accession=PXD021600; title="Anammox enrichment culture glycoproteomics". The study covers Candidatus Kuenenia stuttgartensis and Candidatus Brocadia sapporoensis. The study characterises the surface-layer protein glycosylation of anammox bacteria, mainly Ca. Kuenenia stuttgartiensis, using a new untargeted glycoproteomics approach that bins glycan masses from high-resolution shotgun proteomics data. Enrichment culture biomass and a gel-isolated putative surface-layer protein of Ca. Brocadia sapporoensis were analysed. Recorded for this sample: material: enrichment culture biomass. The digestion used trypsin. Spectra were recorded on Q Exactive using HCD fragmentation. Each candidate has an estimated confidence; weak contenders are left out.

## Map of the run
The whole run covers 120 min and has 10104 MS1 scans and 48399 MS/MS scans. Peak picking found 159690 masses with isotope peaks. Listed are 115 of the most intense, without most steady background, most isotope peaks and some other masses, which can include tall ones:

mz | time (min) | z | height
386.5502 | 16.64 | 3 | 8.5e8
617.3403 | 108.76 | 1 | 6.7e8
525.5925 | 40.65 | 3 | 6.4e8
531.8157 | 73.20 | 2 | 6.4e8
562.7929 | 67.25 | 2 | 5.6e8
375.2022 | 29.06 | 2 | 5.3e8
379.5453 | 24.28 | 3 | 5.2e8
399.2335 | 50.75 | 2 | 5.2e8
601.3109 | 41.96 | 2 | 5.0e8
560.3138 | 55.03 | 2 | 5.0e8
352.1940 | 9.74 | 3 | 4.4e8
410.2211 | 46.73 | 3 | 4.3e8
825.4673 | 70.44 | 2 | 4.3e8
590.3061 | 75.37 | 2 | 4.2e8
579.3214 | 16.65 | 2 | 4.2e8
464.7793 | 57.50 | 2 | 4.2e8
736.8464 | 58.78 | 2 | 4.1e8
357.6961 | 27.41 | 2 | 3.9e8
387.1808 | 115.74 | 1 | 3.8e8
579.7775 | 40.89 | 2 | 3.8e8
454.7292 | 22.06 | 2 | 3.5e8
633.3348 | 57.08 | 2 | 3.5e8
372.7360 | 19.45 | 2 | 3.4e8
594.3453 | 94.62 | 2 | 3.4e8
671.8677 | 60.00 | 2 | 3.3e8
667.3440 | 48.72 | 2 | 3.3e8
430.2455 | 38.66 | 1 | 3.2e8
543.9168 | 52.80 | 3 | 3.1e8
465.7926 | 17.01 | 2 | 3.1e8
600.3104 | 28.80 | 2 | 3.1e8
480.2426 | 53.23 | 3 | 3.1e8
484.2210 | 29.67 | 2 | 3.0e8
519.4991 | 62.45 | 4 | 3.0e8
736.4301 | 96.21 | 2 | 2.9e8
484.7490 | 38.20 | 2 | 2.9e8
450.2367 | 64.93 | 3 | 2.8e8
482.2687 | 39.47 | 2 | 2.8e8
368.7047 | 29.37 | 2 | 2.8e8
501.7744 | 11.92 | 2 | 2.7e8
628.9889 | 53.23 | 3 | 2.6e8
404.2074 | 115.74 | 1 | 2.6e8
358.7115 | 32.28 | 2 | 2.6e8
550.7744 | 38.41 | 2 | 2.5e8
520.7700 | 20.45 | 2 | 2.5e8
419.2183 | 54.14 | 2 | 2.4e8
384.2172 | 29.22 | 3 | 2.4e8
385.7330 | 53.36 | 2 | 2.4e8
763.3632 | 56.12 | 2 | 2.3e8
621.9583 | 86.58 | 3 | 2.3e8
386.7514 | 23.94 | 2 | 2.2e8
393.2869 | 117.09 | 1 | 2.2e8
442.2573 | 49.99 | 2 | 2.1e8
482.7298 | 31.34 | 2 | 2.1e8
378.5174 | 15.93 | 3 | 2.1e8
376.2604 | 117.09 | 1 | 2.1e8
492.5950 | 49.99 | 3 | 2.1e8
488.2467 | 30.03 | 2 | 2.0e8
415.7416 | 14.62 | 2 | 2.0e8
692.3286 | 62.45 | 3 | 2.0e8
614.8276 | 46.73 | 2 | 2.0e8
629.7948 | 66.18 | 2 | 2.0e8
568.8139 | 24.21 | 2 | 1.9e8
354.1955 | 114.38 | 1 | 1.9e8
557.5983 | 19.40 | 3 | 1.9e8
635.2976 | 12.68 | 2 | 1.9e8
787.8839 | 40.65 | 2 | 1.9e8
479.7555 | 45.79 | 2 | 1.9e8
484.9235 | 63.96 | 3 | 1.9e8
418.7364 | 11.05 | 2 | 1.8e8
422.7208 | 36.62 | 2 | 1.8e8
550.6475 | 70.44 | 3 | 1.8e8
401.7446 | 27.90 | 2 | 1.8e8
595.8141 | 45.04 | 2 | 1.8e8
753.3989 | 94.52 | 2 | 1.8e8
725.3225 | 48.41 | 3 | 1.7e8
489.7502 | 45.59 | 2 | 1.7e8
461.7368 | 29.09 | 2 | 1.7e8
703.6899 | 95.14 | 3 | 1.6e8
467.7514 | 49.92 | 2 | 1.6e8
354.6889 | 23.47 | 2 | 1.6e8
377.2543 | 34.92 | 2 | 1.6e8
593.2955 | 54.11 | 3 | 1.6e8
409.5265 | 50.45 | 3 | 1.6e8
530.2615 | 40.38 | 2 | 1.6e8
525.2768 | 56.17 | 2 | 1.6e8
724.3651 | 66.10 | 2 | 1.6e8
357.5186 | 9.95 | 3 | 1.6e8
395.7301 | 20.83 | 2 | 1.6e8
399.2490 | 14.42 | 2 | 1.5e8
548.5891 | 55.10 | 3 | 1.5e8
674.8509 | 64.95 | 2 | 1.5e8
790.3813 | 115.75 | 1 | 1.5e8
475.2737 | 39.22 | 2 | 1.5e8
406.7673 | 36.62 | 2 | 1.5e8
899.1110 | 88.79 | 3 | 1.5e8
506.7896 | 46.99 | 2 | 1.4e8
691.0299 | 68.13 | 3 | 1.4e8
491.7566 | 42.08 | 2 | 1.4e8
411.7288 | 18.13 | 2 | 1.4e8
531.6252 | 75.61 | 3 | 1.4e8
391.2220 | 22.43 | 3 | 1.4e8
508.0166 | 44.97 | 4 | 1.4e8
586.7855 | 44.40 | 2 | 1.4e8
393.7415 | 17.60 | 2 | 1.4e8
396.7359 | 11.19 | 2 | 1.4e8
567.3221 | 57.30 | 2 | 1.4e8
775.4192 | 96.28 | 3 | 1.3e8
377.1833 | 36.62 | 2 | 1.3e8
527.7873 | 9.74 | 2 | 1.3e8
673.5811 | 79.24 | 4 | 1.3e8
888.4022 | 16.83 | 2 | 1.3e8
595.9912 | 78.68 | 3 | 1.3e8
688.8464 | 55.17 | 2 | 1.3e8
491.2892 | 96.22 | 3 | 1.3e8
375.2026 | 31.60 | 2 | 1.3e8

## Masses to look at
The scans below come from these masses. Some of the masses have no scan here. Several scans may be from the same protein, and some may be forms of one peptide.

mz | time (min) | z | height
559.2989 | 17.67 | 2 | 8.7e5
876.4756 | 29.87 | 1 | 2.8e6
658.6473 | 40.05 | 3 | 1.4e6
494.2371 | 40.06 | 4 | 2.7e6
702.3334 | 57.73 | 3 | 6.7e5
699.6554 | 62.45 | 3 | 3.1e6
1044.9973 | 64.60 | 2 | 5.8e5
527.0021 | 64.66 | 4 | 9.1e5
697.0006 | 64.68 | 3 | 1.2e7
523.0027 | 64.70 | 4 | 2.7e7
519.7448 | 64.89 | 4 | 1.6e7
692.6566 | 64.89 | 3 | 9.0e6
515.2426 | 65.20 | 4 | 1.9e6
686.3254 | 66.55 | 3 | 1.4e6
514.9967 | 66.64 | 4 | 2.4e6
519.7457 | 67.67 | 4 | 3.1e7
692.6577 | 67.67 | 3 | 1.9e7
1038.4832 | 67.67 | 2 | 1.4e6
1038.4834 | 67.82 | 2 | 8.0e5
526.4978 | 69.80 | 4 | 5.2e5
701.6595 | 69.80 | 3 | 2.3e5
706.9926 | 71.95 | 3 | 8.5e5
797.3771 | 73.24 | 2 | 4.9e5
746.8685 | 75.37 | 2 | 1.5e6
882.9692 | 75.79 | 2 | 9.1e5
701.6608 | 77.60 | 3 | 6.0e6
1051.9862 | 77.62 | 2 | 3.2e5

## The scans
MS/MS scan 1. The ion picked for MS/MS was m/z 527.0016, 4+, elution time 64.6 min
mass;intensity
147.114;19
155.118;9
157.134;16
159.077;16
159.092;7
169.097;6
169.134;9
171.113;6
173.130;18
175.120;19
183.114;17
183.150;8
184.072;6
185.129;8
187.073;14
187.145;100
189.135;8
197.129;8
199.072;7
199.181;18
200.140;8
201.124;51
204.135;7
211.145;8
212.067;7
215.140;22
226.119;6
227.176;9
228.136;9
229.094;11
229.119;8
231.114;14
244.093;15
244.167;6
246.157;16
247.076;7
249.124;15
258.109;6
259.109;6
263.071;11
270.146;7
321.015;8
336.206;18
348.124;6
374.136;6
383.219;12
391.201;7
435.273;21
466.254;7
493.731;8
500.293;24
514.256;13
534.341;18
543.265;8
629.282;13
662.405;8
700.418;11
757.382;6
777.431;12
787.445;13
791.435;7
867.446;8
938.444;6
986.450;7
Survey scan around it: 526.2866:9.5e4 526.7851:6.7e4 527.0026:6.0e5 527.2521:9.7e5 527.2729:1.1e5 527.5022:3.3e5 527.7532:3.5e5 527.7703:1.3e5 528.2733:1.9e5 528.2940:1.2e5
Candidate: TLM[Oxidation]DTINNTVNDKDMHGR[Methyl]
Match probability: 0.85
Alternative assignments: n/a
Source protein: Hydrazine synthase subunit gamma (kuste2860, Q1Q0T3, Kuenenia stuttgartiensis)
Annotation: [(187.145, "a2"), (189.135, "y1"), (197.129, "b2-H2O"), (215.140, "b2"), (246.157, "y2"), (383.219, "y3"), (493.731, "y8²⁺"), (514.256, "y4"), (543.265, "y9²⁺"), (629.282, "y5"), (757.382, "y6"), (986.450, "y8")]

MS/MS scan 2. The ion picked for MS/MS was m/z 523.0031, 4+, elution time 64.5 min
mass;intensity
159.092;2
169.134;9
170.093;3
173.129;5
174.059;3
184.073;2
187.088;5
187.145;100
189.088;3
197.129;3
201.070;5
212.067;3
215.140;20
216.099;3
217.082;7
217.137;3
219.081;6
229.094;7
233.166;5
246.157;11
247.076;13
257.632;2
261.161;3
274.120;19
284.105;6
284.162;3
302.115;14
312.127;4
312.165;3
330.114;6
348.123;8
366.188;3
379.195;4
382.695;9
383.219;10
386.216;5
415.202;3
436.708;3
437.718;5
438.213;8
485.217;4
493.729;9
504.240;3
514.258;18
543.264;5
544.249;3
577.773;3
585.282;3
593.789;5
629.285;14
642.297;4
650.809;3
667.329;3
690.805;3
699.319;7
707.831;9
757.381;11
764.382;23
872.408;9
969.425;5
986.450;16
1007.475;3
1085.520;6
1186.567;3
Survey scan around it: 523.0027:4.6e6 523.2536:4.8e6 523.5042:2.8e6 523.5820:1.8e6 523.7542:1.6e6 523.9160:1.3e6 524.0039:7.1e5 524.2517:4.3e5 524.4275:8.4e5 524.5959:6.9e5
Against scan 1, this peptide measures about 15.99 Da lighter. Shared peaks include that scan's y2, y3, y4, y5, y6, y8, y8²⁺ and y9²⁺.
Candidate: TLMDTINNTVNDKDMHGR[Methyl]
Match probability: 0.90
Alternative assignments: n/a
Source protein: Hydrazine synthase subunit gamma (kuste2860, Q1Q0T3, Kuenenia stuttgartiensis)
Annotation: [(187.145, "a2"), (189.088, "internal DT-CO"), (197.129, "b2-H2O"), (215.140, "b2"), (216.099, "internal NT"), (217.082, "internal DT"), (219.081, "internal MD-CO"), (229.094, "internal NN"), (246.157, "y2"), (247.076, "internal MD"), (257.632, "y4²⁺"), (330.114, "internal MDT-H2O"), (348.123, "internal MDT"), (366.188, "y3-NH3"), (379.195, "y6²⁺"), (383.219, "y3"), (436.708, "y7²⁺"), (485.217, "y8-NH3²⁺"), (493.729, "y8²⁺"), (514.258, "y4"), (543.264, "y9²⁺"), (544.249, "b5-H2O"), (593.789, "y10²⁺"), (629.285, "y5"), (642.297, "y11-NH3²⁺"), (650.809, "y11²⁺"), (699.319, "y12-NH3²⁺"), (707.831, "y12²⁺"), (757.381, "y6"), (872.408, "y7"), (969.425, "y8-NH3"), (986.450, "y8"), (1085.520, "y9"), (1186.567, "y10")]

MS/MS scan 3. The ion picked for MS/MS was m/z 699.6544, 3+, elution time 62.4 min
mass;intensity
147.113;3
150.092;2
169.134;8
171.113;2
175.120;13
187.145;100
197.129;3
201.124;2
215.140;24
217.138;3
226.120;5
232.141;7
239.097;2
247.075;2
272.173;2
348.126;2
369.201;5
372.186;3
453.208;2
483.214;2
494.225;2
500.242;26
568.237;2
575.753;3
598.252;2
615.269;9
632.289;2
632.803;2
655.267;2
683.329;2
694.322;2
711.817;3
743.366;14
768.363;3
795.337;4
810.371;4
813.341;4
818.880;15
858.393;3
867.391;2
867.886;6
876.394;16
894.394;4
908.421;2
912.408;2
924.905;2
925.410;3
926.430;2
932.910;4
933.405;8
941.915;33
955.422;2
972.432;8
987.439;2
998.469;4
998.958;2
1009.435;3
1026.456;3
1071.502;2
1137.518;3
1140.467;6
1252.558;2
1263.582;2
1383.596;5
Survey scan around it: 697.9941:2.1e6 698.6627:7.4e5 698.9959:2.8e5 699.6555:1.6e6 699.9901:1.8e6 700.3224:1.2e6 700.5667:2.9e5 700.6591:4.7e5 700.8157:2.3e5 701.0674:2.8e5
Candidate: unassigned

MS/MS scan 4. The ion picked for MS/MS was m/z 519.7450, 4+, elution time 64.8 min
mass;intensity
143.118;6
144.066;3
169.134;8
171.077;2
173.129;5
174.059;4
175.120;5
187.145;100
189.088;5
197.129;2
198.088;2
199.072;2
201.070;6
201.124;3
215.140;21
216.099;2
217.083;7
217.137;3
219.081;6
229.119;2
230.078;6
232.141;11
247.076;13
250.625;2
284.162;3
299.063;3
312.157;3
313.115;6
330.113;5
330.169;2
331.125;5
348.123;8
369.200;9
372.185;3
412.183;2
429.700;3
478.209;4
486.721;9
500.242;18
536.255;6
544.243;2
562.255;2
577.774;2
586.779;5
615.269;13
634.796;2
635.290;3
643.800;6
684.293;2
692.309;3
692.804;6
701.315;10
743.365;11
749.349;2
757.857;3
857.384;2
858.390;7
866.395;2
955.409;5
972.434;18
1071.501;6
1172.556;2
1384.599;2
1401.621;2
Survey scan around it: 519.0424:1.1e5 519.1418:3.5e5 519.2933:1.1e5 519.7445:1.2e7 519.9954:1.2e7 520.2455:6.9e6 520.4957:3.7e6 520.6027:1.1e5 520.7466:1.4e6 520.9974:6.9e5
Candidate: TLMDTIN[Deamidated]NTVNDKDMHGR
Match probability: 0.95
Alternative assignments: n/a
Source protein: Hydrazine synthase subunit gamma (kuste2860, Q1Q0T3, Kuenenia stuttgartiensis)
Annotation: [(173.129, "internal TV-CO"), (175.120, "y1"), (187.145, "a2"), (189.088, "internal DT-CO"), (197.129, "b2-H2O"), (198.088, "internal NT-H2O"), (199.072, "internal DT-H2O"), (201.124, "internal TV"), (215.140, "b2"), (216.099, "internal NT"), (217.083, "internal DT"), (219.081, "internal MD-CO"), (229.119, "internal IN[Deamidated]"), (230.078, "internal N[Deamidated]N"), (232.141, "y2"), (247.076, "internal MD"), (250.625, "y4²⁺"), (312.157, "internal DTI-H2O"), (313.115, "internal N[Deamidated]NT-H2O"), (330.113, "internal MDT-H2O"), (330.169, "internal DTI"), (331.125, "internal N[Deamidated]NT"), (348.123, "internal MDT"), (369.200, "y3"), (372.185, "y6²⁺"), (429.700, "y7²⁺"), (478.209, "y8-NH3²⁺"), (486.721, "y8²⁺"), (500.242, "y4"), (536.255, "y9²⁺"), (544.243, "b5-H2O"), (562.255, "b5"), (577.774, "y10-H2O²⁺"), (586.779, "y10²⁺"), (615.269, "y5"), (634.796, "y11-H2O²⁺"), (635.290, "y11-NH3²⁺"), (643.800, "y11²⁺"), (692.309, "y12-H2O²⁺"), (692.804, "y12-NH3²⁺"), (701.315, "y12²⁺"), (743.365, "y6"), (749.349, "y13-NH3²⁺"), (757.857, "y13²⁺"), (857.384, "y15-NH3²⁺"), (858.390, "y7"), (955.409, "y8-NH3"), (972.434, "y8"), (1071.501, "y9"), (1172.556, "y10"), (1384.599, "y12-NH3"), (1401.621, "y12")]

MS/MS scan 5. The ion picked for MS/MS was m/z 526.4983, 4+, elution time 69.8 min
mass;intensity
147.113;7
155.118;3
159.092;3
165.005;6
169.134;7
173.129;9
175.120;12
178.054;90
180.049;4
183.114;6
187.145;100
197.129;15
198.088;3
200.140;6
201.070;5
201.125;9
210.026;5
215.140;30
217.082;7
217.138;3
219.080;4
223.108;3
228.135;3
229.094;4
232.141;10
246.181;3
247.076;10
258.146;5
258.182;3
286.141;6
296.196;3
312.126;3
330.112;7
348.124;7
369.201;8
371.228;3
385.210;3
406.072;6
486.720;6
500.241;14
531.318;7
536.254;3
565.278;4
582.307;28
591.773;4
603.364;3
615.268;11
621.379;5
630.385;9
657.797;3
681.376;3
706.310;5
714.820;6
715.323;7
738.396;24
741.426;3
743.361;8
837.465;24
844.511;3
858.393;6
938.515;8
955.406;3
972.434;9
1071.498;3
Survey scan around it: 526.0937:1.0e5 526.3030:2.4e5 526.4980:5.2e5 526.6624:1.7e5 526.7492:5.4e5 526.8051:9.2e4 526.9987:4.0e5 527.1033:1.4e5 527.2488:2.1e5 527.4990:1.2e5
Against scan 2, the neutral mass is about 13.98 Da heavier. Shared peaks include scan 2's b2. Moved by the same mass, divided by the ion's charge: scan 2's y11²⁺ to 657.797, y12²⁺ to 714.820.
Candidate: TLMDTINNT[Formyl]VNDKDMHGR
Match probability: 0.85
Alternative assignments: n/a
Source protein: Hydrazine synthase subunit gamma (kuste2860, Q1Q0T3, Kuenenia stuttgartiensis)
Annotation: [(175.120, "y1"), (187.145, "a2"), (197.129, "b2-H2O"), (200.140, "internal IN-CO"), (215.140, "b2"), (217.082, "internal DT"), (219.080, "internal MD-CO"), (228.135, "internal IN"), (229.094, "internal NN"), (232.141, "y2"), (247.076, "internal MD"), (330.112, "internal MDT-H2O"), (348.124, "internal MDT"), (369.201, "y3"), (486.720, "y8²⁺"), (500.241, "y4"), (536.254, "y9²⁺"), (591.773, "y10-H2O²⁺"), (615.268, "y5"), (657.797, "y11²⁺"), (706.310, "y12-NH3²⁺"), (714.820, "y12²⁺"), (715.323, "y12²⁺ M+1"), (743.361, "y6"), (858.393, "y7"), (955.406, "y8-NH3"), (972.434, "y8"), (1071.498, "y9")]

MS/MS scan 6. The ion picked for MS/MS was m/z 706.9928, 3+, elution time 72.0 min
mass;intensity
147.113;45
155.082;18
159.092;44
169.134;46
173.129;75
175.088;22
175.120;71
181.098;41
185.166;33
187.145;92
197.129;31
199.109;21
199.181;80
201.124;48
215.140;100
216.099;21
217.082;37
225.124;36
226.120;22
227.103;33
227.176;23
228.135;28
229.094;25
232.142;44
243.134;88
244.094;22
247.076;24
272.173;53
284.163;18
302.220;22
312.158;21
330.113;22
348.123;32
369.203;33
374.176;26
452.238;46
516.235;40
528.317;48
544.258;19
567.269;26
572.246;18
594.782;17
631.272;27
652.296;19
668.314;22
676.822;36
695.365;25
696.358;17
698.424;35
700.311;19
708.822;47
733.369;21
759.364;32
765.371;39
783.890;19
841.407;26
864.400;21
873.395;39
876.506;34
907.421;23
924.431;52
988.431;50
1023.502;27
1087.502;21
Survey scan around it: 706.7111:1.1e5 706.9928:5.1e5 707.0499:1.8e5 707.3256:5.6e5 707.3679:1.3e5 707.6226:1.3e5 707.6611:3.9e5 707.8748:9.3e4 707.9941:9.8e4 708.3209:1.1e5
Compared with scan 5, the neutral mass is about 15.99 Da heavier. Recurring here: scan 5's y1, y2 and y3. Moved by the same mass: scan 5's y4 to 516.235, y5 to 631.272, y6 to 759.364, y8 to 988.431, y9 to 1087.502.
Candidate: [Formyl]-TLMDTINNTVNDKDM[Oxidation]HGR
Match probability: 0.85
Alternative assignments: n/a
Source protein: Hydrazine synthase subunit gamma (kuste2860, Q1Q0T3, Kuenenia stuttgartiensis)
Annotation: [(175.120, "y1"), (215.140, "a2"), (225.124, "b2-H2O"), (232.142, "y2"), (243.134, "b2"), (330.113, "internal MDT-H2O"), (348.123, "internal MDT"), (369.203, "y3"), (374.176, "b3"), (452.238, "y4-CH4SO"), (516.235, "y4"), (544.258, "y9²⁺"), (567.269, "y5-CH4SO"), (572.246, "b5-H2O"), (594.782, "y10²⁺"), (631.272, "y5"), (676.822, "y12-CH4SO²⁺"), (695.365, "y6-CH4SO"), (700.311, "y12-NH3²⁺"), (708.822, "y12²⁺"), (733.369, "y13-CH4SO²⁺"), (759.364, "y6"), (765.371, "y13²⁺"), (841.407, "y15-CH4SO²⁺"), (864.400, "y15-H2O²⁺"), (873.395, "y15²⁺"), (924.431, "y8-CH4SO"), (988.431, "y8"), (1023.502, "y9-CH4SO"), (1087.502, "y9")]

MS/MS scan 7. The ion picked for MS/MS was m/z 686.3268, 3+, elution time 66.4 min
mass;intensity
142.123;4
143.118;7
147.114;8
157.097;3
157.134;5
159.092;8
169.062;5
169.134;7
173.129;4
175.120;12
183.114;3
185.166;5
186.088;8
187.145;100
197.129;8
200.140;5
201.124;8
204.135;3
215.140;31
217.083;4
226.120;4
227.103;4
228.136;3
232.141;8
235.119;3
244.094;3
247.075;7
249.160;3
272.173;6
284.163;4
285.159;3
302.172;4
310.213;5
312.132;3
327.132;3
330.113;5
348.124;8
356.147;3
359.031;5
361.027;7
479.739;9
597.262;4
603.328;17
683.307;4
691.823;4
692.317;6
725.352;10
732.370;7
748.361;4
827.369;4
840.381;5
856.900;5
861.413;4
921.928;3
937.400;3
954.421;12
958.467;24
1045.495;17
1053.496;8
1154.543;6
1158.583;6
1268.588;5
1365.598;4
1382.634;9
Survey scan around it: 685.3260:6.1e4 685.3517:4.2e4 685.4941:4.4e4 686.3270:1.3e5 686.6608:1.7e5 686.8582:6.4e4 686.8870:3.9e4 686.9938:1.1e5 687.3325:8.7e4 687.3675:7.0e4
Relative to scan 4, this peptide measures about 18.99 Da lighter. Shared peaks include that scan's b2, y1 and y2. Shifted by that mass, divided by the ion's charge: scan 4's y12 to 1382.634, y12²⁺ to 691.823, y13²⁺ to 748.361.
Candidate: TLMDTINNTVNDKD[Dehydrated]MHGR
Match probability: 0.85
Alternative assignments: n/a
Source protein: Hydrazine synthase subunit gamma (kuste2860, Q1Q0T3, Kuenenia stuttgartiensis)
Annotation: [(173.129, "internal TV-CO"), (175.120, "y1"), (183.114, "internal TV-H2O"), (187.145, "a2"), (197.129, "b2-H2O"), (200.140, "internal IN-CO"), (201.124, "internal TV"), (215.140, "b2"), (217.083, "internal DT"), (226.120, "internal KD[Dehydrated]"), (228.136, "internal IN"), (232.141, "y2"), (247.075, "internal MD"), (330.113, "internal MDT-H2O"), (348.124, "internal MDT"), (597.262, "y5"), (683.307, "y12-NH3²⁺"), (691.823, "y12²⁺"), (725.352, "y6"), (748.361, "y13²⁺"), (840.381, "y7"), (921.928, "y16²⁺"), (937.400, "y8-NH3"), (954.421, "y8"), (1053.496, "y9"), (1154.543, "y10"), (1268.588, "y11"), (1365.598, "y12-NH3"), (1382.634, "y12")]

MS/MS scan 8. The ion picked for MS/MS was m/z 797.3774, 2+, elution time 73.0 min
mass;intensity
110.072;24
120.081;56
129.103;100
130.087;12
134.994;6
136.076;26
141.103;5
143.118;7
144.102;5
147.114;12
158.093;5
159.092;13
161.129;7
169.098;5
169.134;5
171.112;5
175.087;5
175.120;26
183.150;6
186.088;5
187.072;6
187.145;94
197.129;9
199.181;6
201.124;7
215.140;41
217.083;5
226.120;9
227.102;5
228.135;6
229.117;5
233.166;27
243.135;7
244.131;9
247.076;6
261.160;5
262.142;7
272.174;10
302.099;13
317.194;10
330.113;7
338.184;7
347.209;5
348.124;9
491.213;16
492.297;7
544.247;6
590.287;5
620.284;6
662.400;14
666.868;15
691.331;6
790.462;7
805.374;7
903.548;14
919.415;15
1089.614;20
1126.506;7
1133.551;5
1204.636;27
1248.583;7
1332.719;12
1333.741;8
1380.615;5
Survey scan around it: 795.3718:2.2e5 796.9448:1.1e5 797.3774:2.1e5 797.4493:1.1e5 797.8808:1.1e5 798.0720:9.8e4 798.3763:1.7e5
Compared with scan 7, this peptide measures about 463.22 Da lighter. Recurring here: that scan's b2. Moved by the same mass: scan 7's y6 to 262.142 (y2 here), y8 to 491.213 (y4 here), y9 to 590.287 (y5 here), y10 to 691.331 (y6 here), y11 to 805.374 (y7 here).
Candidate: TLMDTINNTVNDKD
Match probability: 0.99
Alternative assignments: n/a
Source protein: Hydrazine synthase subunit gamma (kuste2860, Q1Q0T3, Kuenenia stuttgartiensis)
Annotation: [(187.145, "a2"), (197.129, "b2-H2O"), (215.140, "b2"), (244.131, "y2-H2O"), (262.142, "y2"), (330.113, "internal MDT-H2O"), (348.124, "internal MDT"), (491.213, "y4"), (544.247, "b5-H2O"), (590.287, "y5"), (691.331, "y6"), (805.374, "y7"), (919.415, "y8"), (1133.551, "y10"), (1248.583, "y11")]

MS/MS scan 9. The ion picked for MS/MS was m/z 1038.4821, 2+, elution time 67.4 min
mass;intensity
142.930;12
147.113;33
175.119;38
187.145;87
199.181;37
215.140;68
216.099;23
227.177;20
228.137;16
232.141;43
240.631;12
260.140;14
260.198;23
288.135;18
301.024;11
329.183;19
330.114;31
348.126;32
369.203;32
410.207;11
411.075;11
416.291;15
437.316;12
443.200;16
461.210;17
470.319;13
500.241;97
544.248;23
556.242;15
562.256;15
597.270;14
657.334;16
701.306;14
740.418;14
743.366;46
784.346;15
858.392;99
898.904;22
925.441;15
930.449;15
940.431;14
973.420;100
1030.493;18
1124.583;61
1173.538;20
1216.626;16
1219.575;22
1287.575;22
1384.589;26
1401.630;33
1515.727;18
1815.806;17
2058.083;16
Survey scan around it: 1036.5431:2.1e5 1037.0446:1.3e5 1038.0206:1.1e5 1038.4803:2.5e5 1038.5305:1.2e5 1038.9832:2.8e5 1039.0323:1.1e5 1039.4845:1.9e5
The same neutral mass as scan 4, at another charge, but 3 min later. A modification may sit on another residue here, which would move the fragments between the two sites. The peaks in common include that scan's b5, y1, y2, y3, y4, y6, y7 and y12.
Candidate: TLMDTINNTVN[Deamidated]DKDMHGR
Match probability: 0.99
Alternative assignments: n/a
Source protein: Hydrazine synthase subunit gamma (kuste2860, Q1Q0T3, Kuenenia stuttgartiensis)
Annotation: [(175.119, "y1"), (187.145, "a2"), (215.140, "b2"), (216.099, "internal NT"), (228.137, "internal IN"), (232.141, "y2"), (329.183, "internal TIN"), (330.114, "internal MDT-H2O"), (348.126, "internal MDT"), (369.203, "y3"), (443.200, "b4-H2O"), (461.210, "b4"), (500.241, "y4"), (544.248, "b5-H2O"), (562.256, "b5"), (657.334, "b6-H2O"), (743.366, "y6"), (858.392, "y7"), (973.420, "y8"), (1173.538, "y10"), (1287.575, "y11"), (1384.589, "y12-NH3"), (1401.630, "y12")]

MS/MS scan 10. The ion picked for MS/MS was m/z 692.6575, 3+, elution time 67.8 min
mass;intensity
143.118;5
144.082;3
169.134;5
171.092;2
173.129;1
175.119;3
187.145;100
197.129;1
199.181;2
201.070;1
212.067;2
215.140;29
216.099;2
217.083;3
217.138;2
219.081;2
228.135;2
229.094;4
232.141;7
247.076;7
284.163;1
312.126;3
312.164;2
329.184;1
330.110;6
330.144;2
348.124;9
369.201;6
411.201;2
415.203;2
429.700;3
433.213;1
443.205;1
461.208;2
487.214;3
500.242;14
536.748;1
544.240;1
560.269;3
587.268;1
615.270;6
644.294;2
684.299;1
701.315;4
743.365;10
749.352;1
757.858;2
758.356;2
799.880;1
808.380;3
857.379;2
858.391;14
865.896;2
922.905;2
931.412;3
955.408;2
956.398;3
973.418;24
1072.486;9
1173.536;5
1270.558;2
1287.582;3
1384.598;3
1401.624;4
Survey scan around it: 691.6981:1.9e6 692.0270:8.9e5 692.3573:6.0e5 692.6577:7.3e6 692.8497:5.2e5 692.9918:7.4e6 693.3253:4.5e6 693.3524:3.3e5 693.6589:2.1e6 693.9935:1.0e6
Same neutral mass as scan 4, at another charge, but 3 min later. A modification may sit on another residue here, which would move the fragments between the two sites. The peaks in common include scan 4's y4, y5, y6, y7, y7²⁺, y12, y12²⁺ and y13²⁺.
Candidate: TLMDTINNTVN[Deamidated]DKDMHGR
Match probability: 0.99
Alternative assignments: n/a
Source protein: Hydrazine synthase subunit gamma (kuste2860, Q1Q0T3, Kuenenia stuttgartiensis)
Annotation: [(175.119, "y1"), (187.145, "a2"), (197.129, "b2-H2O"), (215.140, "b2"), (216.099, "internal NT"), (217.083, "internal DT"), (219.081, "internal MD-CO"), (228.135, "internal IN"), (229.094, "internal NN"), (232.141, "y2"), (247.076, "internal MD"), (329.184, "internal TIN"), (330.144, "internal NNT"), (348.124, "internal MDT"), (369.201, "y3"), (429.700, "y7²⁺"), (433.213, "a4"), (461.208, "b4"), (487.214, "y8²⁺"), (500.242, "y4"), (536.748, "y9²⁺"), (587.268, "y10²⁺"), (615.270, "y5"), (644.294, "y11²⁺"), (701.315, "y12²⁺"), (743.365, "y6"), (749.352, "y13-NH3²⁺"), (757.858, "y13²⁺"), (758.356, "y13²⁺ M+1"), (808.380, "y14²⁺"), (857.379, "y15-NH3²⁺"), (858.391, "y7"), (865.896, "y15²⁺"), (931.412, "y16²⁺"), (955.408, "y8-H2O"), (956.398, "y8-NH3"), (973.418, "y8"), (1072.486, "y9"), (1173.536, "y10"), (1270.558, "y11-NH3"), (1287.582, "y11"), (1384.598, "y12-NH3"), (1401.624, "y12")]

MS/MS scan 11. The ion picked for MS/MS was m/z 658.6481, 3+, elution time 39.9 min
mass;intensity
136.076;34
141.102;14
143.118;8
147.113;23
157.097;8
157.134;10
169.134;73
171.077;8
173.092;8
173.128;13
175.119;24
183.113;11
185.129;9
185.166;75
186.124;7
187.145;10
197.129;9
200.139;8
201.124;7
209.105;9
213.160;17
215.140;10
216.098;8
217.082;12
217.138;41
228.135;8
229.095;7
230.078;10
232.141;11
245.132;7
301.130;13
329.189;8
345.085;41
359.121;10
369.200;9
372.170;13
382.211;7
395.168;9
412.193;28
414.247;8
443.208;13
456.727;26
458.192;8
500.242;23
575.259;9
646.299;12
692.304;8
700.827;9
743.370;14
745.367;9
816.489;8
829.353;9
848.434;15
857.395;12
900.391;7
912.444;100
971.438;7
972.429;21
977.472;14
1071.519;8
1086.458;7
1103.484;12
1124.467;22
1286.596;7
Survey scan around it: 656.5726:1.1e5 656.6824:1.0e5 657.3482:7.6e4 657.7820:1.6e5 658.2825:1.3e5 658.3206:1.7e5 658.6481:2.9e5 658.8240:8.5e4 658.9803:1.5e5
Relative to scan 7, the neutral mass is about 83.04 Da lighter. Recurring here: scan 7's y1 and y2. Moved by the same mass: scan 7's y10 to 1071.519 (y9 here).
Candidate: LMDTINNTVNDKDMHGR
Match probability: 0.99
Alternative assignments: n/a
Source protein: Hydrazine synthase subunit gamma (kuste2860, Q1Q0T3, Kuenenia stuttgartiensis)
Annotation: [(175.119, "y1"), (217.138, "a2"), (232.141, "y2"), (245.132, "b2"), (369.200, "y3"), (500.242, "y4"), (692.304, "y12-NH3²⁺"), (700.827, "y12²⁺"), (743.370, "y6"), (972.429, "y8"), (1071.519, "y9"), (1286.596, "y11")]

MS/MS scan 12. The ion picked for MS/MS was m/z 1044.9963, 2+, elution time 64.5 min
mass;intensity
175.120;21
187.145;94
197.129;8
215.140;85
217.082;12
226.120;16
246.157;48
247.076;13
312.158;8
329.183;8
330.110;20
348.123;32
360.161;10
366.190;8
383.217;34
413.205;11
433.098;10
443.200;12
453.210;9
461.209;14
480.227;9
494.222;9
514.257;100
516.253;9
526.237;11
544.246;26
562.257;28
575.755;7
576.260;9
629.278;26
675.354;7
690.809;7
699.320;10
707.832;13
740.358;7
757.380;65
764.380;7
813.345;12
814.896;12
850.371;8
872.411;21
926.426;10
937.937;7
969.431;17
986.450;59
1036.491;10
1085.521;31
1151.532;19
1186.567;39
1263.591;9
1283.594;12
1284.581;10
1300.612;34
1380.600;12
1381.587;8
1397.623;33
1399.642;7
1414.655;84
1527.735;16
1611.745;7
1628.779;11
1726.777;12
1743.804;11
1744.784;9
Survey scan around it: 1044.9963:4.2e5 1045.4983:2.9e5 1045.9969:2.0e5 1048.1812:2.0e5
Same neutral mass as scan 2, at another charge and at about the same time. Recurring here: that scan's y3, y4, y6, y7, y8, y9, y10 and y12²⁺.
Candidate: TLMDTINNTVNDKDMHGR[Methyl]
Match probability: 0.50
Alternative assignments: n/a
Source protein: Hydrazine synthase subunit gamma (kuste2860, Q1Q0T3, Kuenenia stuttgartiensis), if the peptide is right
Annotation: [(187.145, "a2"), (197.129, "b2-H2O"), (215.140, "b2"), (217.082, "internal DT"), (246.157, "y2"), (247.076, "internal MD"), (329.183, "internal TIN"), (348.123, "internal MDT"), (360.161, "internal LMD"), (366.190, "y3-NH3"), (383.217, "y3"), (443.200, "b4-H2O"), (461.209, "b4"), (514.257, "y4"), (544.246, "b5-H2O"), (562.257, "b5"), (699.320, "y12-NH3²⁺"), (707.832, "y12²⁺"), (740.358, "y6-NH3"), (757.380, "y6"), (764.380, "y13²⁺"), (814.896, "y14²⁺"), (872.411, "y7"), (937.937, "y16²⁺"), (969.431, "y8-NH3"), (986.450, "y8"), (1036.491, "parent-NH3²⁺"), (1085.521, "y9"), (1186.567, "y10"), (1283.594, "y11-NH3"), (1300.612, "y11"), (1397.623, "y12-NH3"), (1414.655, "y12"), (1527.735, "y13"), (1628.779, "y14"), (1726.777, "y15-NH3"), (1743.804, "y15")]

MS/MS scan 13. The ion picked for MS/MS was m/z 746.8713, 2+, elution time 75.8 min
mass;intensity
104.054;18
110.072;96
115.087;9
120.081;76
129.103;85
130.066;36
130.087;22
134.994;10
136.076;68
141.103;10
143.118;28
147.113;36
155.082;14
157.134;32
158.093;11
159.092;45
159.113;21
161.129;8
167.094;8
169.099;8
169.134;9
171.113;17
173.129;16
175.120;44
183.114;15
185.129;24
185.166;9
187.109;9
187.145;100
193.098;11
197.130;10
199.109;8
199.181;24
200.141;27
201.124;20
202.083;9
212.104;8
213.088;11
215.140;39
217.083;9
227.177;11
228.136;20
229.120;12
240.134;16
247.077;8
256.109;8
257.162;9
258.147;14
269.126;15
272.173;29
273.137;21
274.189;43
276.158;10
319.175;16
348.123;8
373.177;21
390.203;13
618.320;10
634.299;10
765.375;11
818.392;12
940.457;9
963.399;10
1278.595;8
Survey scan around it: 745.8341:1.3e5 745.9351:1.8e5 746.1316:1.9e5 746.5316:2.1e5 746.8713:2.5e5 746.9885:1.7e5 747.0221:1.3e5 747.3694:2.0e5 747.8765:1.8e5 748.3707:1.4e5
Candidate: none found

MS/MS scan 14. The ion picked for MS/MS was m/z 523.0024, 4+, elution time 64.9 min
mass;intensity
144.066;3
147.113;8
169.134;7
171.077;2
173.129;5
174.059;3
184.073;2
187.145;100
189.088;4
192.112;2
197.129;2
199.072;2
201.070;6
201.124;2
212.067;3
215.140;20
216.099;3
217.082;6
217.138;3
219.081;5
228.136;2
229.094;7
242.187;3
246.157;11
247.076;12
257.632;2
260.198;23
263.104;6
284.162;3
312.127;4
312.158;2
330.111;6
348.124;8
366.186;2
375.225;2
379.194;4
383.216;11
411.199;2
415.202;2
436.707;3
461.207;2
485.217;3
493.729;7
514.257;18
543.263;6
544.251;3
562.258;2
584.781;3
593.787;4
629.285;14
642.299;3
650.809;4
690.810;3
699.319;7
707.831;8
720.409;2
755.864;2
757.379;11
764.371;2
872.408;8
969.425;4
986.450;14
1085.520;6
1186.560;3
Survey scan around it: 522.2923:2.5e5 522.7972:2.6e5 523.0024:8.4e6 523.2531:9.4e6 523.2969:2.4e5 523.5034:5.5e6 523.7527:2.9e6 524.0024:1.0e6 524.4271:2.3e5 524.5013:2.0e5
Same precursor as scan 2 and at about the same time. Recurring here: that scan's y8, y8²⁺, y9, y9²⁺, y10, y10²⁺, y11²⁺ and y12²⁺.
Candidate: TLMDTINNTVNDKDMHGR[Methyl]
Match probability: 0.90
Alternative assignments: n/a
Source protein: Hydrazine synthase subunit gamma (kuste2860, Q1Q0T3, Kuenenia stuttgartiensis)
Annotation: [(173.129, "internal TV-CO"), (187.145, "a2"), (189.088, "internal DT-CO"), (192.112, "y3²⁺"), (197.129, "b2-H2O"), (199.072, "internal DT-H2O"), (201.124, "internal TV"), (215.140, "b2"), (216.099, "internal NT"), (217.082, "internal DT"), (219.081, "internal MD-CO"), (228.136, "internal IN"), (229.094, "internal NN"), (246.157, "y2"), (247.076, "internal MD"), (257.632, "y4²⁺"), (330.111, "internal MDT-H2O"), (348.124, "internal MDT"), (366.186, "y3-NH3"), (379.194, "y6²⁺"), (383.216, "y3"), (436.707, "y7²⁺"), (461.207, "b4"), (485.217, "y8-NH3²⁺"), (493.729, "y8²⁺"), (514.257, "y4"), (543.263, "y9²⁺"), (544.251, "b5-H2O"), (562.258, "b5"), (584.781, "y10-H2O²⁺"), (593.787, "y10²⁺"), (629.285, "y5"), (642.299, "y11-NH3²⁺"), (650.809, "y11²⁺"), (699.319, "y12-NH3²⁺"), (707.831, "y12²⁺"), (755.864, "y13-NH3²⁺"), (757.379, "y6"), (764.371, "y13²⁺"), (872.408, "y7"), (969.425, "y8-NH3"), (986.450, "y8"), (1085.520, "y9"), (1186.560, "y10")]

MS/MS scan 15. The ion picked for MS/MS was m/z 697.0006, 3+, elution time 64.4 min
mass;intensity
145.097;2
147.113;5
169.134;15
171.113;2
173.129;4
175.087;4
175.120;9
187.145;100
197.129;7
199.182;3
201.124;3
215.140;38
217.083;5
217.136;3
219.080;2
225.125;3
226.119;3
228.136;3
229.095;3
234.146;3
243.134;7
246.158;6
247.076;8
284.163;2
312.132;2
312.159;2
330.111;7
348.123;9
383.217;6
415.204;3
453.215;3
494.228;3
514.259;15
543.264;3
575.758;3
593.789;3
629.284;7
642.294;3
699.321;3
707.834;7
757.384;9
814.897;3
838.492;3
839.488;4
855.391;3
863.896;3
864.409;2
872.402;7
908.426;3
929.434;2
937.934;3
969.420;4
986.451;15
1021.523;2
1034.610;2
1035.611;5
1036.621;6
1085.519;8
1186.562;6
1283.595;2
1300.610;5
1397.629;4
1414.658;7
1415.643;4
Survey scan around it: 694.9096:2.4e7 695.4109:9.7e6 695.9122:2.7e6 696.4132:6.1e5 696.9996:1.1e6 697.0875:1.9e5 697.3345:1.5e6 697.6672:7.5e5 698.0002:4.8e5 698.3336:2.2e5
Same neutral mass as scan 14, at another charge and at about the same time. The peaks in common include that scan's y6, y7, y8, y9, y9²⁺, y10, y10²⁺ and y12²⁺.
Candidate: TLMDTINNTVNDKDMHGR[Methyl]
Match probability: 0.65
Alternative assignments: n/a
Source protein: Hydrazine synthase subunit gamma (kuste2860, Q1Q0T3, Kuenenia stuttgartiensis), if the peptide is right
Annotation: [(173.129, "internal TV-CO"), (187.145, "a2"), (197.129, "b2-H2O"), (201.124, "internal TV"), (215.140, "b2"), (217.083, "internal DT"), (219.080, "internal MD-CO"), (228.136, "internal IN"), (229.095, "internal NN"), (246.158, "y2"), (247.076, "internal MD"), (330.111, "internal MDT-H2O"), (348.123, "internal MDT"), (383.217, "y3"), (514.259, "y4"), (543.264, "y9²⁺"), (593.789, "y10²⁺"), (629.284, "y5"), (642.294, "y11-NH3²⁺"), (699.321, "y12-NH3²⁺"), (707.834, "y12²⁺"), (757.384, "y6"), (814.897, "y14²⁺"), (855.391, "y7-NH3"), (863.896, "y15-NH3²⁺"), (872.402, "y7"), (937.934, "y16²⁺"), (969.420, "y8-NH3"), (986.451, "y8"), (1085.519, "y9"), (1186.562, "y10"), (1283.595, "y11-NH3"), (1300.610, "y11"), (1397.629, "y12-NH3"), (1414.658, "y12")]

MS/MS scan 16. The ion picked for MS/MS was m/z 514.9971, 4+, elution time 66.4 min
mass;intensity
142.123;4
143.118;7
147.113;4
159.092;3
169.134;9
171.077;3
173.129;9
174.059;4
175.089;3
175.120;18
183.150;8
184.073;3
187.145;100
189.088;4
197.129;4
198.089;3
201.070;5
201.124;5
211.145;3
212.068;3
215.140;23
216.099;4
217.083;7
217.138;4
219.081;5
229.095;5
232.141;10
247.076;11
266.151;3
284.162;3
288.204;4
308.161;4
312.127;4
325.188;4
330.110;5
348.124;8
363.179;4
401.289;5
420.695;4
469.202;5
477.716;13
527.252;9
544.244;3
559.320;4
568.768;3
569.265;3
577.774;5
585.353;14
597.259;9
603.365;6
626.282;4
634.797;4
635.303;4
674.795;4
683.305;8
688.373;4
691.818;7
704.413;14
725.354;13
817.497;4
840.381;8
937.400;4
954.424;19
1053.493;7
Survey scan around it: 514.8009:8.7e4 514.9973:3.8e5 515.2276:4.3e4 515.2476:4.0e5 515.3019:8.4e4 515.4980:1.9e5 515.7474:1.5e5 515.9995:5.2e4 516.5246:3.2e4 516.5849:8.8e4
The same neutral mass as scan 7, at another charge and at about the same time. Recurring here: scan 7's y1, y2, y5, y6, y7, y8, y9 and y12²⁺.
Candidate: TLMDTINNTVNDKD[Dehydrated]MHGR
Match probability: 0.85
Alternative assignments: n/a
Source protein: Hydrazine synthase subunit gamma (kuste2860, Q1Q0T3, Kuenenia stuttgartiensis)
Annotation: [(173.129, "internal TV-CO"), (175.120, "y1"), (187.145, "a2"), (189.088, "internal DT-CO"), (197.129, "b2-H2O"), (198.089, "internal NT-H2O"), (201.124, "internal TV"), (215.140, "b2"), (216.099, "internal NT"), (217.083, "internal DT"), (219.081, "internal MD-CO"), (229.095, "internal NN"), (232.141, "y2"), (247.076, "internal MD"), (348.124, "internal MDT"), (363.179, "y6²⁺"), (420.695, "y7²⁺"), (469.202, "y8-NH3²⁺"), (477.716, "y8²⁺"), (527.252, "y9²⁺"), (544.244, "b5-H2O"), (568.768, "y10-H2O²⁺"), (569.265, "y10-NH3²⁺"), (577.774, "y10²⁺"), (597.259, "y5"), (626.282, "y11-NH3²⁺"), (634.797, "y11²⁺"), (635.303, "y11²⁺ M+1"), (683.305, "y12-NH3²⁺"), (691.818, "y12²⁺"), (725.354, "y6"), (840.381, "y7"), (937.400, "y8-NH3"), (954.424, "y8"), (1053.493, "y9")]

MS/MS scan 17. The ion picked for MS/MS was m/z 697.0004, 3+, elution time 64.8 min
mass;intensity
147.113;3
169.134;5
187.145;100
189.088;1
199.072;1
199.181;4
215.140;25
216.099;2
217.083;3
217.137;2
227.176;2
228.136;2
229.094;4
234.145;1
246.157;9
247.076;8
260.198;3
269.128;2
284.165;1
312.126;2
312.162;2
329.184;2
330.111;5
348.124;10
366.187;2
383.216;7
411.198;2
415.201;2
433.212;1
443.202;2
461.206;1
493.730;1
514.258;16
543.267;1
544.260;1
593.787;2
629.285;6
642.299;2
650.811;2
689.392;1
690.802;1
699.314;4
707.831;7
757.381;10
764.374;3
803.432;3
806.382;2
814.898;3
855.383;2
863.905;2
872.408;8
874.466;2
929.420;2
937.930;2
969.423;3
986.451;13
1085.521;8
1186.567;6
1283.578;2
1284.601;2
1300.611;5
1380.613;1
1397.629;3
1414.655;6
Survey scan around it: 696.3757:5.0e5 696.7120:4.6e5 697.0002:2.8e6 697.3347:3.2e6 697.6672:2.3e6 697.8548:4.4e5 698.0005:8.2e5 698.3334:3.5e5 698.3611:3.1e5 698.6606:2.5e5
The same neutral mass as scan 14, at another charge and at about the same time. Shared peaks include scan 14's y8²⁺, y9, y9²⁺, y10, y10²⁺, y11²⁺, y12²⁺ and y13²⁺.
Candidate: TLMDTINNTVNDKDMHGR[Methyl]
Match probability: 0.90
Alternative assignments: n/a
Source protein: Hydrazine synthase subunit gamma (kuste2860, Q1Q0T3, Kuenenia stuttgartiensis)
Annotation: [(187.145, "a2"), (189.088, "internal DT-CO"), (199.072, "internal DT-H2O"), (215.140, "b2"), (216.099, "internal NT"), (217.083, "internal DT"), (228.136, "internal IN"), (229.094, "internal NN"), (246.157, "y2"), (247.076, "internal MD"), (329.184, "internal TIN"), (330.111, "internal MDT-H2O"), (348.124, "internal MDT"), (366.187, "y3-NH3"), (383.216, "y3"), (433.212, "a4"), (443.202, "b4-H2O"), (461.206, "b4"), (493.730, "y8²⁺"), (514.258, "y4"), (543.267, "y9²⁺"), (593.787, "y10²⁺"), (629.285, "y5"), (642.299, "y11-NH3²⁺"), (650.811, "y11²⁺"), (699.314, "y12-NH3²⁺"), (707.831, "y12²⁺"), (757.381, "y6"), (764.374, "y13²⁺"), (806.382, "y14-NH3²⁺"), (814.898, "y14²⁺"), (855.383, "y7-NH3"), (863.905, "y15-NH3²⁺"), (872.408, "y7"), (929.420, "y16-NH3²⁺"), (937.930, "y16²⁺"), (969.423, "y8-NH3"), (986.451, "y8"), (1085.521, "y9"), (1186.567, "y10"), (1283.578, "y11-NH3"), (1300.611, "y11"), (1397.629, "y12-NH3"), (1414.655, "y12")]

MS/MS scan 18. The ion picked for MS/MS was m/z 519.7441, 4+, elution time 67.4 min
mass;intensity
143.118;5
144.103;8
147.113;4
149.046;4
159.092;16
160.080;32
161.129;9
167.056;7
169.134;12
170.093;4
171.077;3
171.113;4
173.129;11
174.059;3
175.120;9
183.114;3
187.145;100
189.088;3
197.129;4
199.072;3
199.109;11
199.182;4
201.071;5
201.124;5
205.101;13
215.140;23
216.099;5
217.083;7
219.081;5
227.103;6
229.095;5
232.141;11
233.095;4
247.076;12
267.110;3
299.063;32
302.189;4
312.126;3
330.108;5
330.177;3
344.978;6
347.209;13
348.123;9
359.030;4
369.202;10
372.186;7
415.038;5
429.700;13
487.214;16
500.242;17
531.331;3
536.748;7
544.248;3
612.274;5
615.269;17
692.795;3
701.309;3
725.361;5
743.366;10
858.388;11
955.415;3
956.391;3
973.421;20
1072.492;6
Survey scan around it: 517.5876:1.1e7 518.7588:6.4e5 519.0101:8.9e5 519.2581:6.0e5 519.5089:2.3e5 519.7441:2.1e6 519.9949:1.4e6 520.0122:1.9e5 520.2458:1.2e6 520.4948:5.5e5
The same neutral mass as scan 9, at another charge and at about the same time. The peaks in common include that scan's b2, y1, y2, y3, y4, y6, y7 and y8.
Candidate: TLMDTINNTVN[Deamidated]DKDMHGR
Match probability: 0.99
Alternative assignments: n/a
Source protein: Hydrazine synthase subunit gamma (kuste2860, Q1Q0T3, Kuenenia stuttgartiensis)
Annotation: [(173.129, "internal TV-CO"), (175.120, "y1"), (183.114, "internal TV-H2O"), (187.145, "a2"), (189.088, "internal DT-CO"), (197.129, "b2-H2O"), (199.072, "internal DT-H2O"), (201.124, "internal TV"), (215.140, "b2"), (216.099, "internal NT"), (217.083, "internal DT"), (219.081, "internal MD-CO"), (229.095, "internal NN"), (232.141, "y2"), (247.076, "internal MD"), (348.123, "internal MDT"), (369.202, "y3"), (372.186, "y6²⁺"), (429.700, "y7²⁺"), (487.214, "y8²⁺"), (500.242, "y4"), (536.748, "y9²⁺"), (544.248, "b5-H2O"), (615.269, "y5"), (701.309, "y12²⁺"), (725.361, "y6-H2O"), (743.366, "y6"), (858.388, "y7"), (955.415, "y8-H2O"), (956.391, "y8-NH3"), (973.421, "y8"), (1072.492, "y9")]

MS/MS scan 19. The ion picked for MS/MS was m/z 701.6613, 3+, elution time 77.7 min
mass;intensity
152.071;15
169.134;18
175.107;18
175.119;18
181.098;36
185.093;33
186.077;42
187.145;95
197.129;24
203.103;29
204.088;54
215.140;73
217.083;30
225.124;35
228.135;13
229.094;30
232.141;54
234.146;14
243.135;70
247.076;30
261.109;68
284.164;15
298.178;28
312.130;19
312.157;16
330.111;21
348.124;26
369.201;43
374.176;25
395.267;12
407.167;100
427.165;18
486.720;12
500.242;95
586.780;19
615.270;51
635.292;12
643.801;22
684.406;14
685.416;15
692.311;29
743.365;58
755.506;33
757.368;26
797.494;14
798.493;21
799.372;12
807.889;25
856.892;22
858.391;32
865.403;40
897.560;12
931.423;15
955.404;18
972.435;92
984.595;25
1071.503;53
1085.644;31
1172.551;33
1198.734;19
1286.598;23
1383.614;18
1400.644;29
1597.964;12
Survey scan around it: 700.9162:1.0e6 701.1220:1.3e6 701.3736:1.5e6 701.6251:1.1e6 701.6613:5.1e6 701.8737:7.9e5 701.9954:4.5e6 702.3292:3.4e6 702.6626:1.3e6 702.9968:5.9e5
The same neutral mass as scan 5, in a different charge state, but 8 min later. A modification may sit on another residue here, which would move the fragments between the two sites. Shared peaks include scan 5's y3, y4, y5, y6, y7, y8, y8²⁺ and y9.
Candidate: [Formyl]-TLMDTINNTVNDKDMHGR
Match probability: 0.90
Alternative assignments: n/a
Source protein: Hydrazine synthase subunit gamma (kuste2860, Q1Q0T3, Kuenenia stuttgartiensis)
Annotation: [(175.119, "y1"), (215.140, "a2"), (217.083, "internal DT"), (225.124, "b2-H2O"), (228.135, "internal IN"), (229.094, "internal NN"), (232.141, "y2"), (243.135, "b2"), (247.076, "internal MD"), (330.111, "internal MDT-H2O"), (348.124, "internal MDT"), (369.201, "y3"), (374.176, "b3"), (486.720, "y8²⁺"), (500.242, "y4"), (586.780, "y10²⁺"), (615.270, "y5"), (635.292, "y11-NH3²⁺"), (643.801, "y11²⁺"), (692.311, "y12-NH3²⁺"), (743.365, "y6"), (757.368, "y13²⁺"), (799.372, "b7-H2O"), (807.889, "y14²⁺"), (856.892, "y15-NH3²⁺"), (858.391, "y7"), (865.403, "y15²⁺"), (931.423, "b8"), (955.404, "y8-NH3"), (972.435, "y8"), (1071.503, "y9"), (1172.551, "y10"), (1286.598, "y11"), (1383.614, "y12-NH3"), (1400.644, "y12")]

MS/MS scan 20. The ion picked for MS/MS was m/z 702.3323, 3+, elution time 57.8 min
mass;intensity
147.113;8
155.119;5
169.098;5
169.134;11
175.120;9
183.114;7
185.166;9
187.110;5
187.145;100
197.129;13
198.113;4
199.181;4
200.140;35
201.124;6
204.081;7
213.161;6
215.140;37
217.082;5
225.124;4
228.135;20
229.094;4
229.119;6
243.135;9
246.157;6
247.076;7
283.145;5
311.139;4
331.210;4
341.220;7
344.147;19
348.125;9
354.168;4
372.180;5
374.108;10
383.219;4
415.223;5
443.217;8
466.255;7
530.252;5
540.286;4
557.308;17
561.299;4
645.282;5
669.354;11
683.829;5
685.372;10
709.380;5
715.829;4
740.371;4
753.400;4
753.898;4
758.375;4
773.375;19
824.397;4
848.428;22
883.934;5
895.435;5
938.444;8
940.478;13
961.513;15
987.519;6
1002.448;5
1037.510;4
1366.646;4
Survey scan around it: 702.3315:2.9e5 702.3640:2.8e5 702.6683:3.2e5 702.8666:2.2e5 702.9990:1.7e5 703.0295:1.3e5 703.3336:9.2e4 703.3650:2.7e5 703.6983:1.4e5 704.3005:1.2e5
Candidate: TLMDTINNTVNDKDM[Oxidation]HGR[Methyl]
Match probability: 0.30
Alternative assignments: n/a
Source protein: Hydrazine synthase subunit gamma (kuste2860, Q1Q0T3, Kuenenia stuttgartiensis), if the peptide is right
Annotation: [(187.145, "a2"), (197.129, "b2-H2O"), (215.140, "b2"), (246.157, "y2"), (348.125, "internal MDT"), (383.219, "y3"), (466.255, "y4-CH4SO"), (530.252, "y4"), (645.282, "y5"), (683.829, "y12-CH4SO²⁺"), (709.380, "y6-CH4SO"), (715.829, "y12²⁺"), (773.375, "y6"), (938.444, "y8-CH4SO"), (1002.448, "y8"), (1037.510, "y9-CH4SO"), (1366.646, "y12-CH4SO")]

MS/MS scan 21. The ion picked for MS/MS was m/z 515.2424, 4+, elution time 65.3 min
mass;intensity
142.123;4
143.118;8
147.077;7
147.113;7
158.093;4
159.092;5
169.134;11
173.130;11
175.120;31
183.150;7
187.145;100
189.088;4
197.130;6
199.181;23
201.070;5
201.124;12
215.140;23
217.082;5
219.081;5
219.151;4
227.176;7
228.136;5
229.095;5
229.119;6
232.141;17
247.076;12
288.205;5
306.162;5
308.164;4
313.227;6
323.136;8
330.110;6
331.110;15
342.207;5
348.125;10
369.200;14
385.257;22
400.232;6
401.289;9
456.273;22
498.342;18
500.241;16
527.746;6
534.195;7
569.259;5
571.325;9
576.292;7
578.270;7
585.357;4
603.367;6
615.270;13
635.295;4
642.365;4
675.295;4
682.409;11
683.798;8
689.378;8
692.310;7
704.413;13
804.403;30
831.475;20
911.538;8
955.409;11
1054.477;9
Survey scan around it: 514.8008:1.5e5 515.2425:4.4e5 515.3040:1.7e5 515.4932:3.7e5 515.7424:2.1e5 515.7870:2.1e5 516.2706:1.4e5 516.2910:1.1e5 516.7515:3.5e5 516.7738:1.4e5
Compared with scan 16, this peptide measures about 0.98 Da heavier. The peaks in common include that scan's b2, y1 and y2. Moved by the same mass, divided by the ion's charge: that scan's y8 to 955.409, y9 to 1054.477, y9²⁺ to 527.746, y10²⁺ to 578.270, y12²⁺ to 692.310.
Candidate: TLMDTINNTVN[Ammonia-loss]DKDMHGR
Match probability: 0.70
Alternative assignments: n/a
Source protein: Hydrazine synthase subunit gamma (kuste2860, Q1Q0T3, Kuenenia stuttgartiensis), if the peptide is right
Annotation: [(158.093, "y1-NH3"), (175.120, "y1"), (187.145, "a2"), (197.130, "b2-H2O"), (215.140, "b2"), (232.141, "y2"), (348.125, "internal MDT"), (369.200, "y3"), (500.241, "y4"), (527.746, "y9²⁺"), (569.259, "y10-H2O²⁺"), (578.270, "y10²⁺"), (615.270, "y5"), (683.798, "y12-NH3²⁺"), (692.310, "y12²⁺"), (955.409, "y8"), (1054.477, "y9")]

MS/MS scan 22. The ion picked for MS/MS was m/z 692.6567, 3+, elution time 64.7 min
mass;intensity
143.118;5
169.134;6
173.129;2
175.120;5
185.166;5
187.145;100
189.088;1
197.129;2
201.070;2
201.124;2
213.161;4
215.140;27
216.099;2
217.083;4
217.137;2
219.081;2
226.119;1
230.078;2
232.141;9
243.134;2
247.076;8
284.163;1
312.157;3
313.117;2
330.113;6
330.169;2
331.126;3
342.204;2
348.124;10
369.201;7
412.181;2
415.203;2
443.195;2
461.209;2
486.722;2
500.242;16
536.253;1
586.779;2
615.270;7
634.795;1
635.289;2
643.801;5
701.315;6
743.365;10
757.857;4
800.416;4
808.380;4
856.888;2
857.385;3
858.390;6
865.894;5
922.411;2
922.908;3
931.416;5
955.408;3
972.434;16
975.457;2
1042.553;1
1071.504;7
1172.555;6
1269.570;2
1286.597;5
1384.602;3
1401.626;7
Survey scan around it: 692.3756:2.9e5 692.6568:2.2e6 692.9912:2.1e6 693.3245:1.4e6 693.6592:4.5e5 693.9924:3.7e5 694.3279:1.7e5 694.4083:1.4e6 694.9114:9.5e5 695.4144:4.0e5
The same neutral mass as scan 18, at another charge, but 3 min earlier. A modification may sit on another residue here, which would move the fragments between the two sites. Recurring here: scan 18's y1, y2, y3, y4, y5, y6, y7 and y12²⁺.
Candidate: TLMDTIN[Deamidated]NTVNDKDMHGR
Match probability: 0.99
Alternative assignments: n/a
Source protein: Hydrazine synthase subunit gamma (kuste2860, Q1Q0T3, Kuenenia stuttgartiensis)
Annotation: [(173.129, "internal TV-CO"), (175.120, "y1"), (187.145, "a2"), (189.088, "internal DT-CO"), (197.129, "b2-H2O"), (201.124, "internal TV"), (215.140, "b2"), (216.099, "internal NT"), (217.083, "internal DT"), (219.081, "internal MD-CO"), (230.078, "internal N[Deamidated]N"), (232.141, "y2"), (247.076, "internal MD"), (312.157, "internal DTI-H2O"), (313.117, "internal N[Deamidated]NT-H2O"), (330.113, "internal MDT-H2O"), (330.169, "internal DTI"), (331.126, "internal N[Deamidated]NT"), (348.124, "internal MDT"), (369.201, "y3"), (443.195, "b4-H2O"), (461.209, "b4"), (486.722, "y8²⁺"), (500.242, "y4"), (536.253, "y9²⁺"), (586.779, "y10²⁺"), (615.270, "y5"), (634.795, "y11-H2O²⁺"), (635.289, "y11-NH3²⁺"), (643.801, "y11²⁺"), (701.315, "y12²⁺"), (743.365, "y6"), (757.857, "y13²⁺"), (808.380, "y14²⁺"), (856.888, "y15-H2O²⁺"), (857.385, "y15-NH3²⁺"), (858.390, "y7"), (865.894, "y15²⁺"), (922.411, "y16-H2O²⁺"), (922.908, "b16²⁺"), (931.416, "y16²⁺"), (955.408, "y8-NH3"), (972.434, "y8"), (1071.504, "y9"), (1172.555, "y10"), (1269.570, "y11-NH3"), (1286.597, "y11"), (1384.602, "y12-NH3"), (1401.626, "y12")]

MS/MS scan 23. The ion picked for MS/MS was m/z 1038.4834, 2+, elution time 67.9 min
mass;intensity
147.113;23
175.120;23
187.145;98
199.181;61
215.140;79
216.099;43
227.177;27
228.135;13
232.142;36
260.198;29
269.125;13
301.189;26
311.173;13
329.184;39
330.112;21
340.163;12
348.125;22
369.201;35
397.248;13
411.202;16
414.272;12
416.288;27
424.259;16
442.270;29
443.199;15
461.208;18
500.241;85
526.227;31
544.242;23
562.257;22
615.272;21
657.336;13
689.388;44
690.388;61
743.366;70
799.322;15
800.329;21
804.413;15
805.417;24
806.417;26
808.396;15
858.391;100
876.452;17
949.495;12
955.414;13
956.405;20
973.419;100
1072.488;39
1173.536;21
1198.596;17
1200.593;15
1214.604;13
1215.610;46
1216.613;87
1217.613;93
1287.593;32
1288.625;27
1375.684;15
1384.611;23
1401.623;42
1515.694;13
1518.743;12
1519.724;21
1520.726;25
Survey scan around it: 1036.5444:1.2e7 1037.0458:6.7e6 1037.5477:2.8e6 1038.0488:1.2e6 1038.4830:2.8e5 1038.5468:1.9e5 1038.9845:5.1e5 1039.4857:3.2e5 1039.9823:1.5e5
Same neutral mass as scan 4, at another charge, but 3 min later. A modification may sit on another residue here, which would move the fragments between the two sites. Shared peaks include that scan's y1, y2, y3, y4, y5, y6, y7 and y12.
Candidate: TLMDTINNTVN[Deamidated]DKDMHGR
Match probability: 0.99
Alternative assignments: n/a
Source protein: Hydrazine synthase subunit gamma (kuste2860, Q1Q0T3, Kuenenia stuttgartiensis)
Annotation: [(175.120, "y1"), (187.145, "a2"), (215.140, "b2"), (216.099, "internal NT"), (228.135, "internal IN"), (232.142, "y2"), (311.173, "internal TIN-H2O"), (329.184, "internal TIN"), (330.112, "internal MDT-H2O"), (348.125, "internal MDT"), (369.201, "y3"), (443.199, "b4-H2O"), (461.208, "b4"), (500.241, "y4"), (544.242, "b5-H2O"), (562.257, "b5"), (615.272, "y5"), (657.336, "b6-H2O"), (743.366, "y6"), (858.391, "y7"), (955.414, "y8-H2O"), (973.419, "y8"), (1072.488, "y9"), (1173.536, "y10"), (1401.623, "y12")]

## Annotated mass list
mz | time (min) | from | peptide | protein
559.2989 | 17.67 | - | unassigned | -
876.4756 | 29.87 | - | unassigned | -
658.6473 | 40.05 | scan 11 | LMDTINNTVNDKDMHGR | kuste2860
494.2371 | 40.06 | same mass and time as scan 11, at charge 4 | LMDTINNTVNDKDMHGR | kuste2860
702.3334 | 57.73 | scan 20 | TLMDTINNTVNDKDM[Oxidation]HGR[Methyl] (only a guess) | kuste2860, if the peptide is right
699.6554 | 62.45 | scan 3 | unassigned | -
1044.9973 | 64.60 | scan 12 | TLMDTINNTVNDKDMHGR[Methyl] (uncertain) | kuste2860, if the peptide is right
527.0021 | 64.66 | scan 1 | TLM[Oxidation]DTINNTVNDKDMHGR[Methyl] | kuste2860
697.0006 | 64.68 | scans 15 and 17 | TLMDTINNTVNDKDMHGR[Methyl] | kuste2860
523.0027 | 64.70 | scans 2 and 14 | TLMDTINNTVNDKDMHGR[Methyl] | kuste2860
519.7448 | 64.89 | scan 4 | TLMDTIN[Deamidated]NTVNDKDMHGR | kuste2860
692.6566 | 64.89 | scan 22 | TLMDTIN[Deamidated]NTVNDKDMHGR | kuste2860
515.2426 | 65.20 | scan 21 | TLMDTINNTVN[Ammonia-loss]DKDMHGR (uncertain) | kuste2860, if the peptide is right
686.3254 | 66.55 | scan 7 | TLMDTINNTVNDKD[Dehydrated]MHGR | kuste2860
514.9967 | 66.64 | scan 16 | TLMDTINNTVNDKD[Dehydrated]MHGR | kuste2860
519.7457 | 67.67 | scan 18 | TLMDTINNTVN[Deamidated]DKDMHGR | kuste2860
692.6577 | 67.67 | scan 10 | TLMDTINNTVN[Deamidated]DKDMHGR | kuste2860
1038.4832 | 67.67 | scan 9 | TLMDTINNTVN[Deamidated]DKDMHGR | kuste2860
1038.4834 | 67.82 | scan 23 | TLMDTINNTVN[Deamidated]DKDMHGR | kuste2860
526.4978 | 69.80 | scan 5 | TLMDTINNT[Formyl]VNDKDMHGR | kuste2860
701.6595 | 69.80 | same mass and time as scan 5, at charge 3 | TLMDTINNT[Formyl]VNDKDMHGR | kuste2860
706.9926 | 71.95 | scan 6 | [Formyl]-TLMDTINNTVNDKDM[Oxidation]HGR | kuste2860
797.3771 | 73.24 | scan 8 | TLMDTINNTVNDKD | kuste2860
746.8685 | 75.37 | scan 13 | unassigned | -
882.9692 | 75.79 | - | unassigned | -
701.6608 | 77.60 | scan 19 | [Formyl]-TLMDTINNTVNDKDMHGR | kuste2860
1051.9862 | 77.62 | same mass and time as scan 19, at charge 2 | [Formyl]-TLMDTINNTVNDKDMHGR | kuste2860

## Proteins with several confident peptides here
- Scans 1, 2, 4, 5, 6, 7, 8, 9, 10, 11, 14, 16, 17, 18, 19, 22 and 23: 3 peptides of Hydrazine synthase subunit gamma (kuste2860, Q1Q0T3, Kuenenia stuttgartiensis). These scans cover residues 317-334 of its 353 residues. Scans 12, 15, 20 and 21 may belong here too.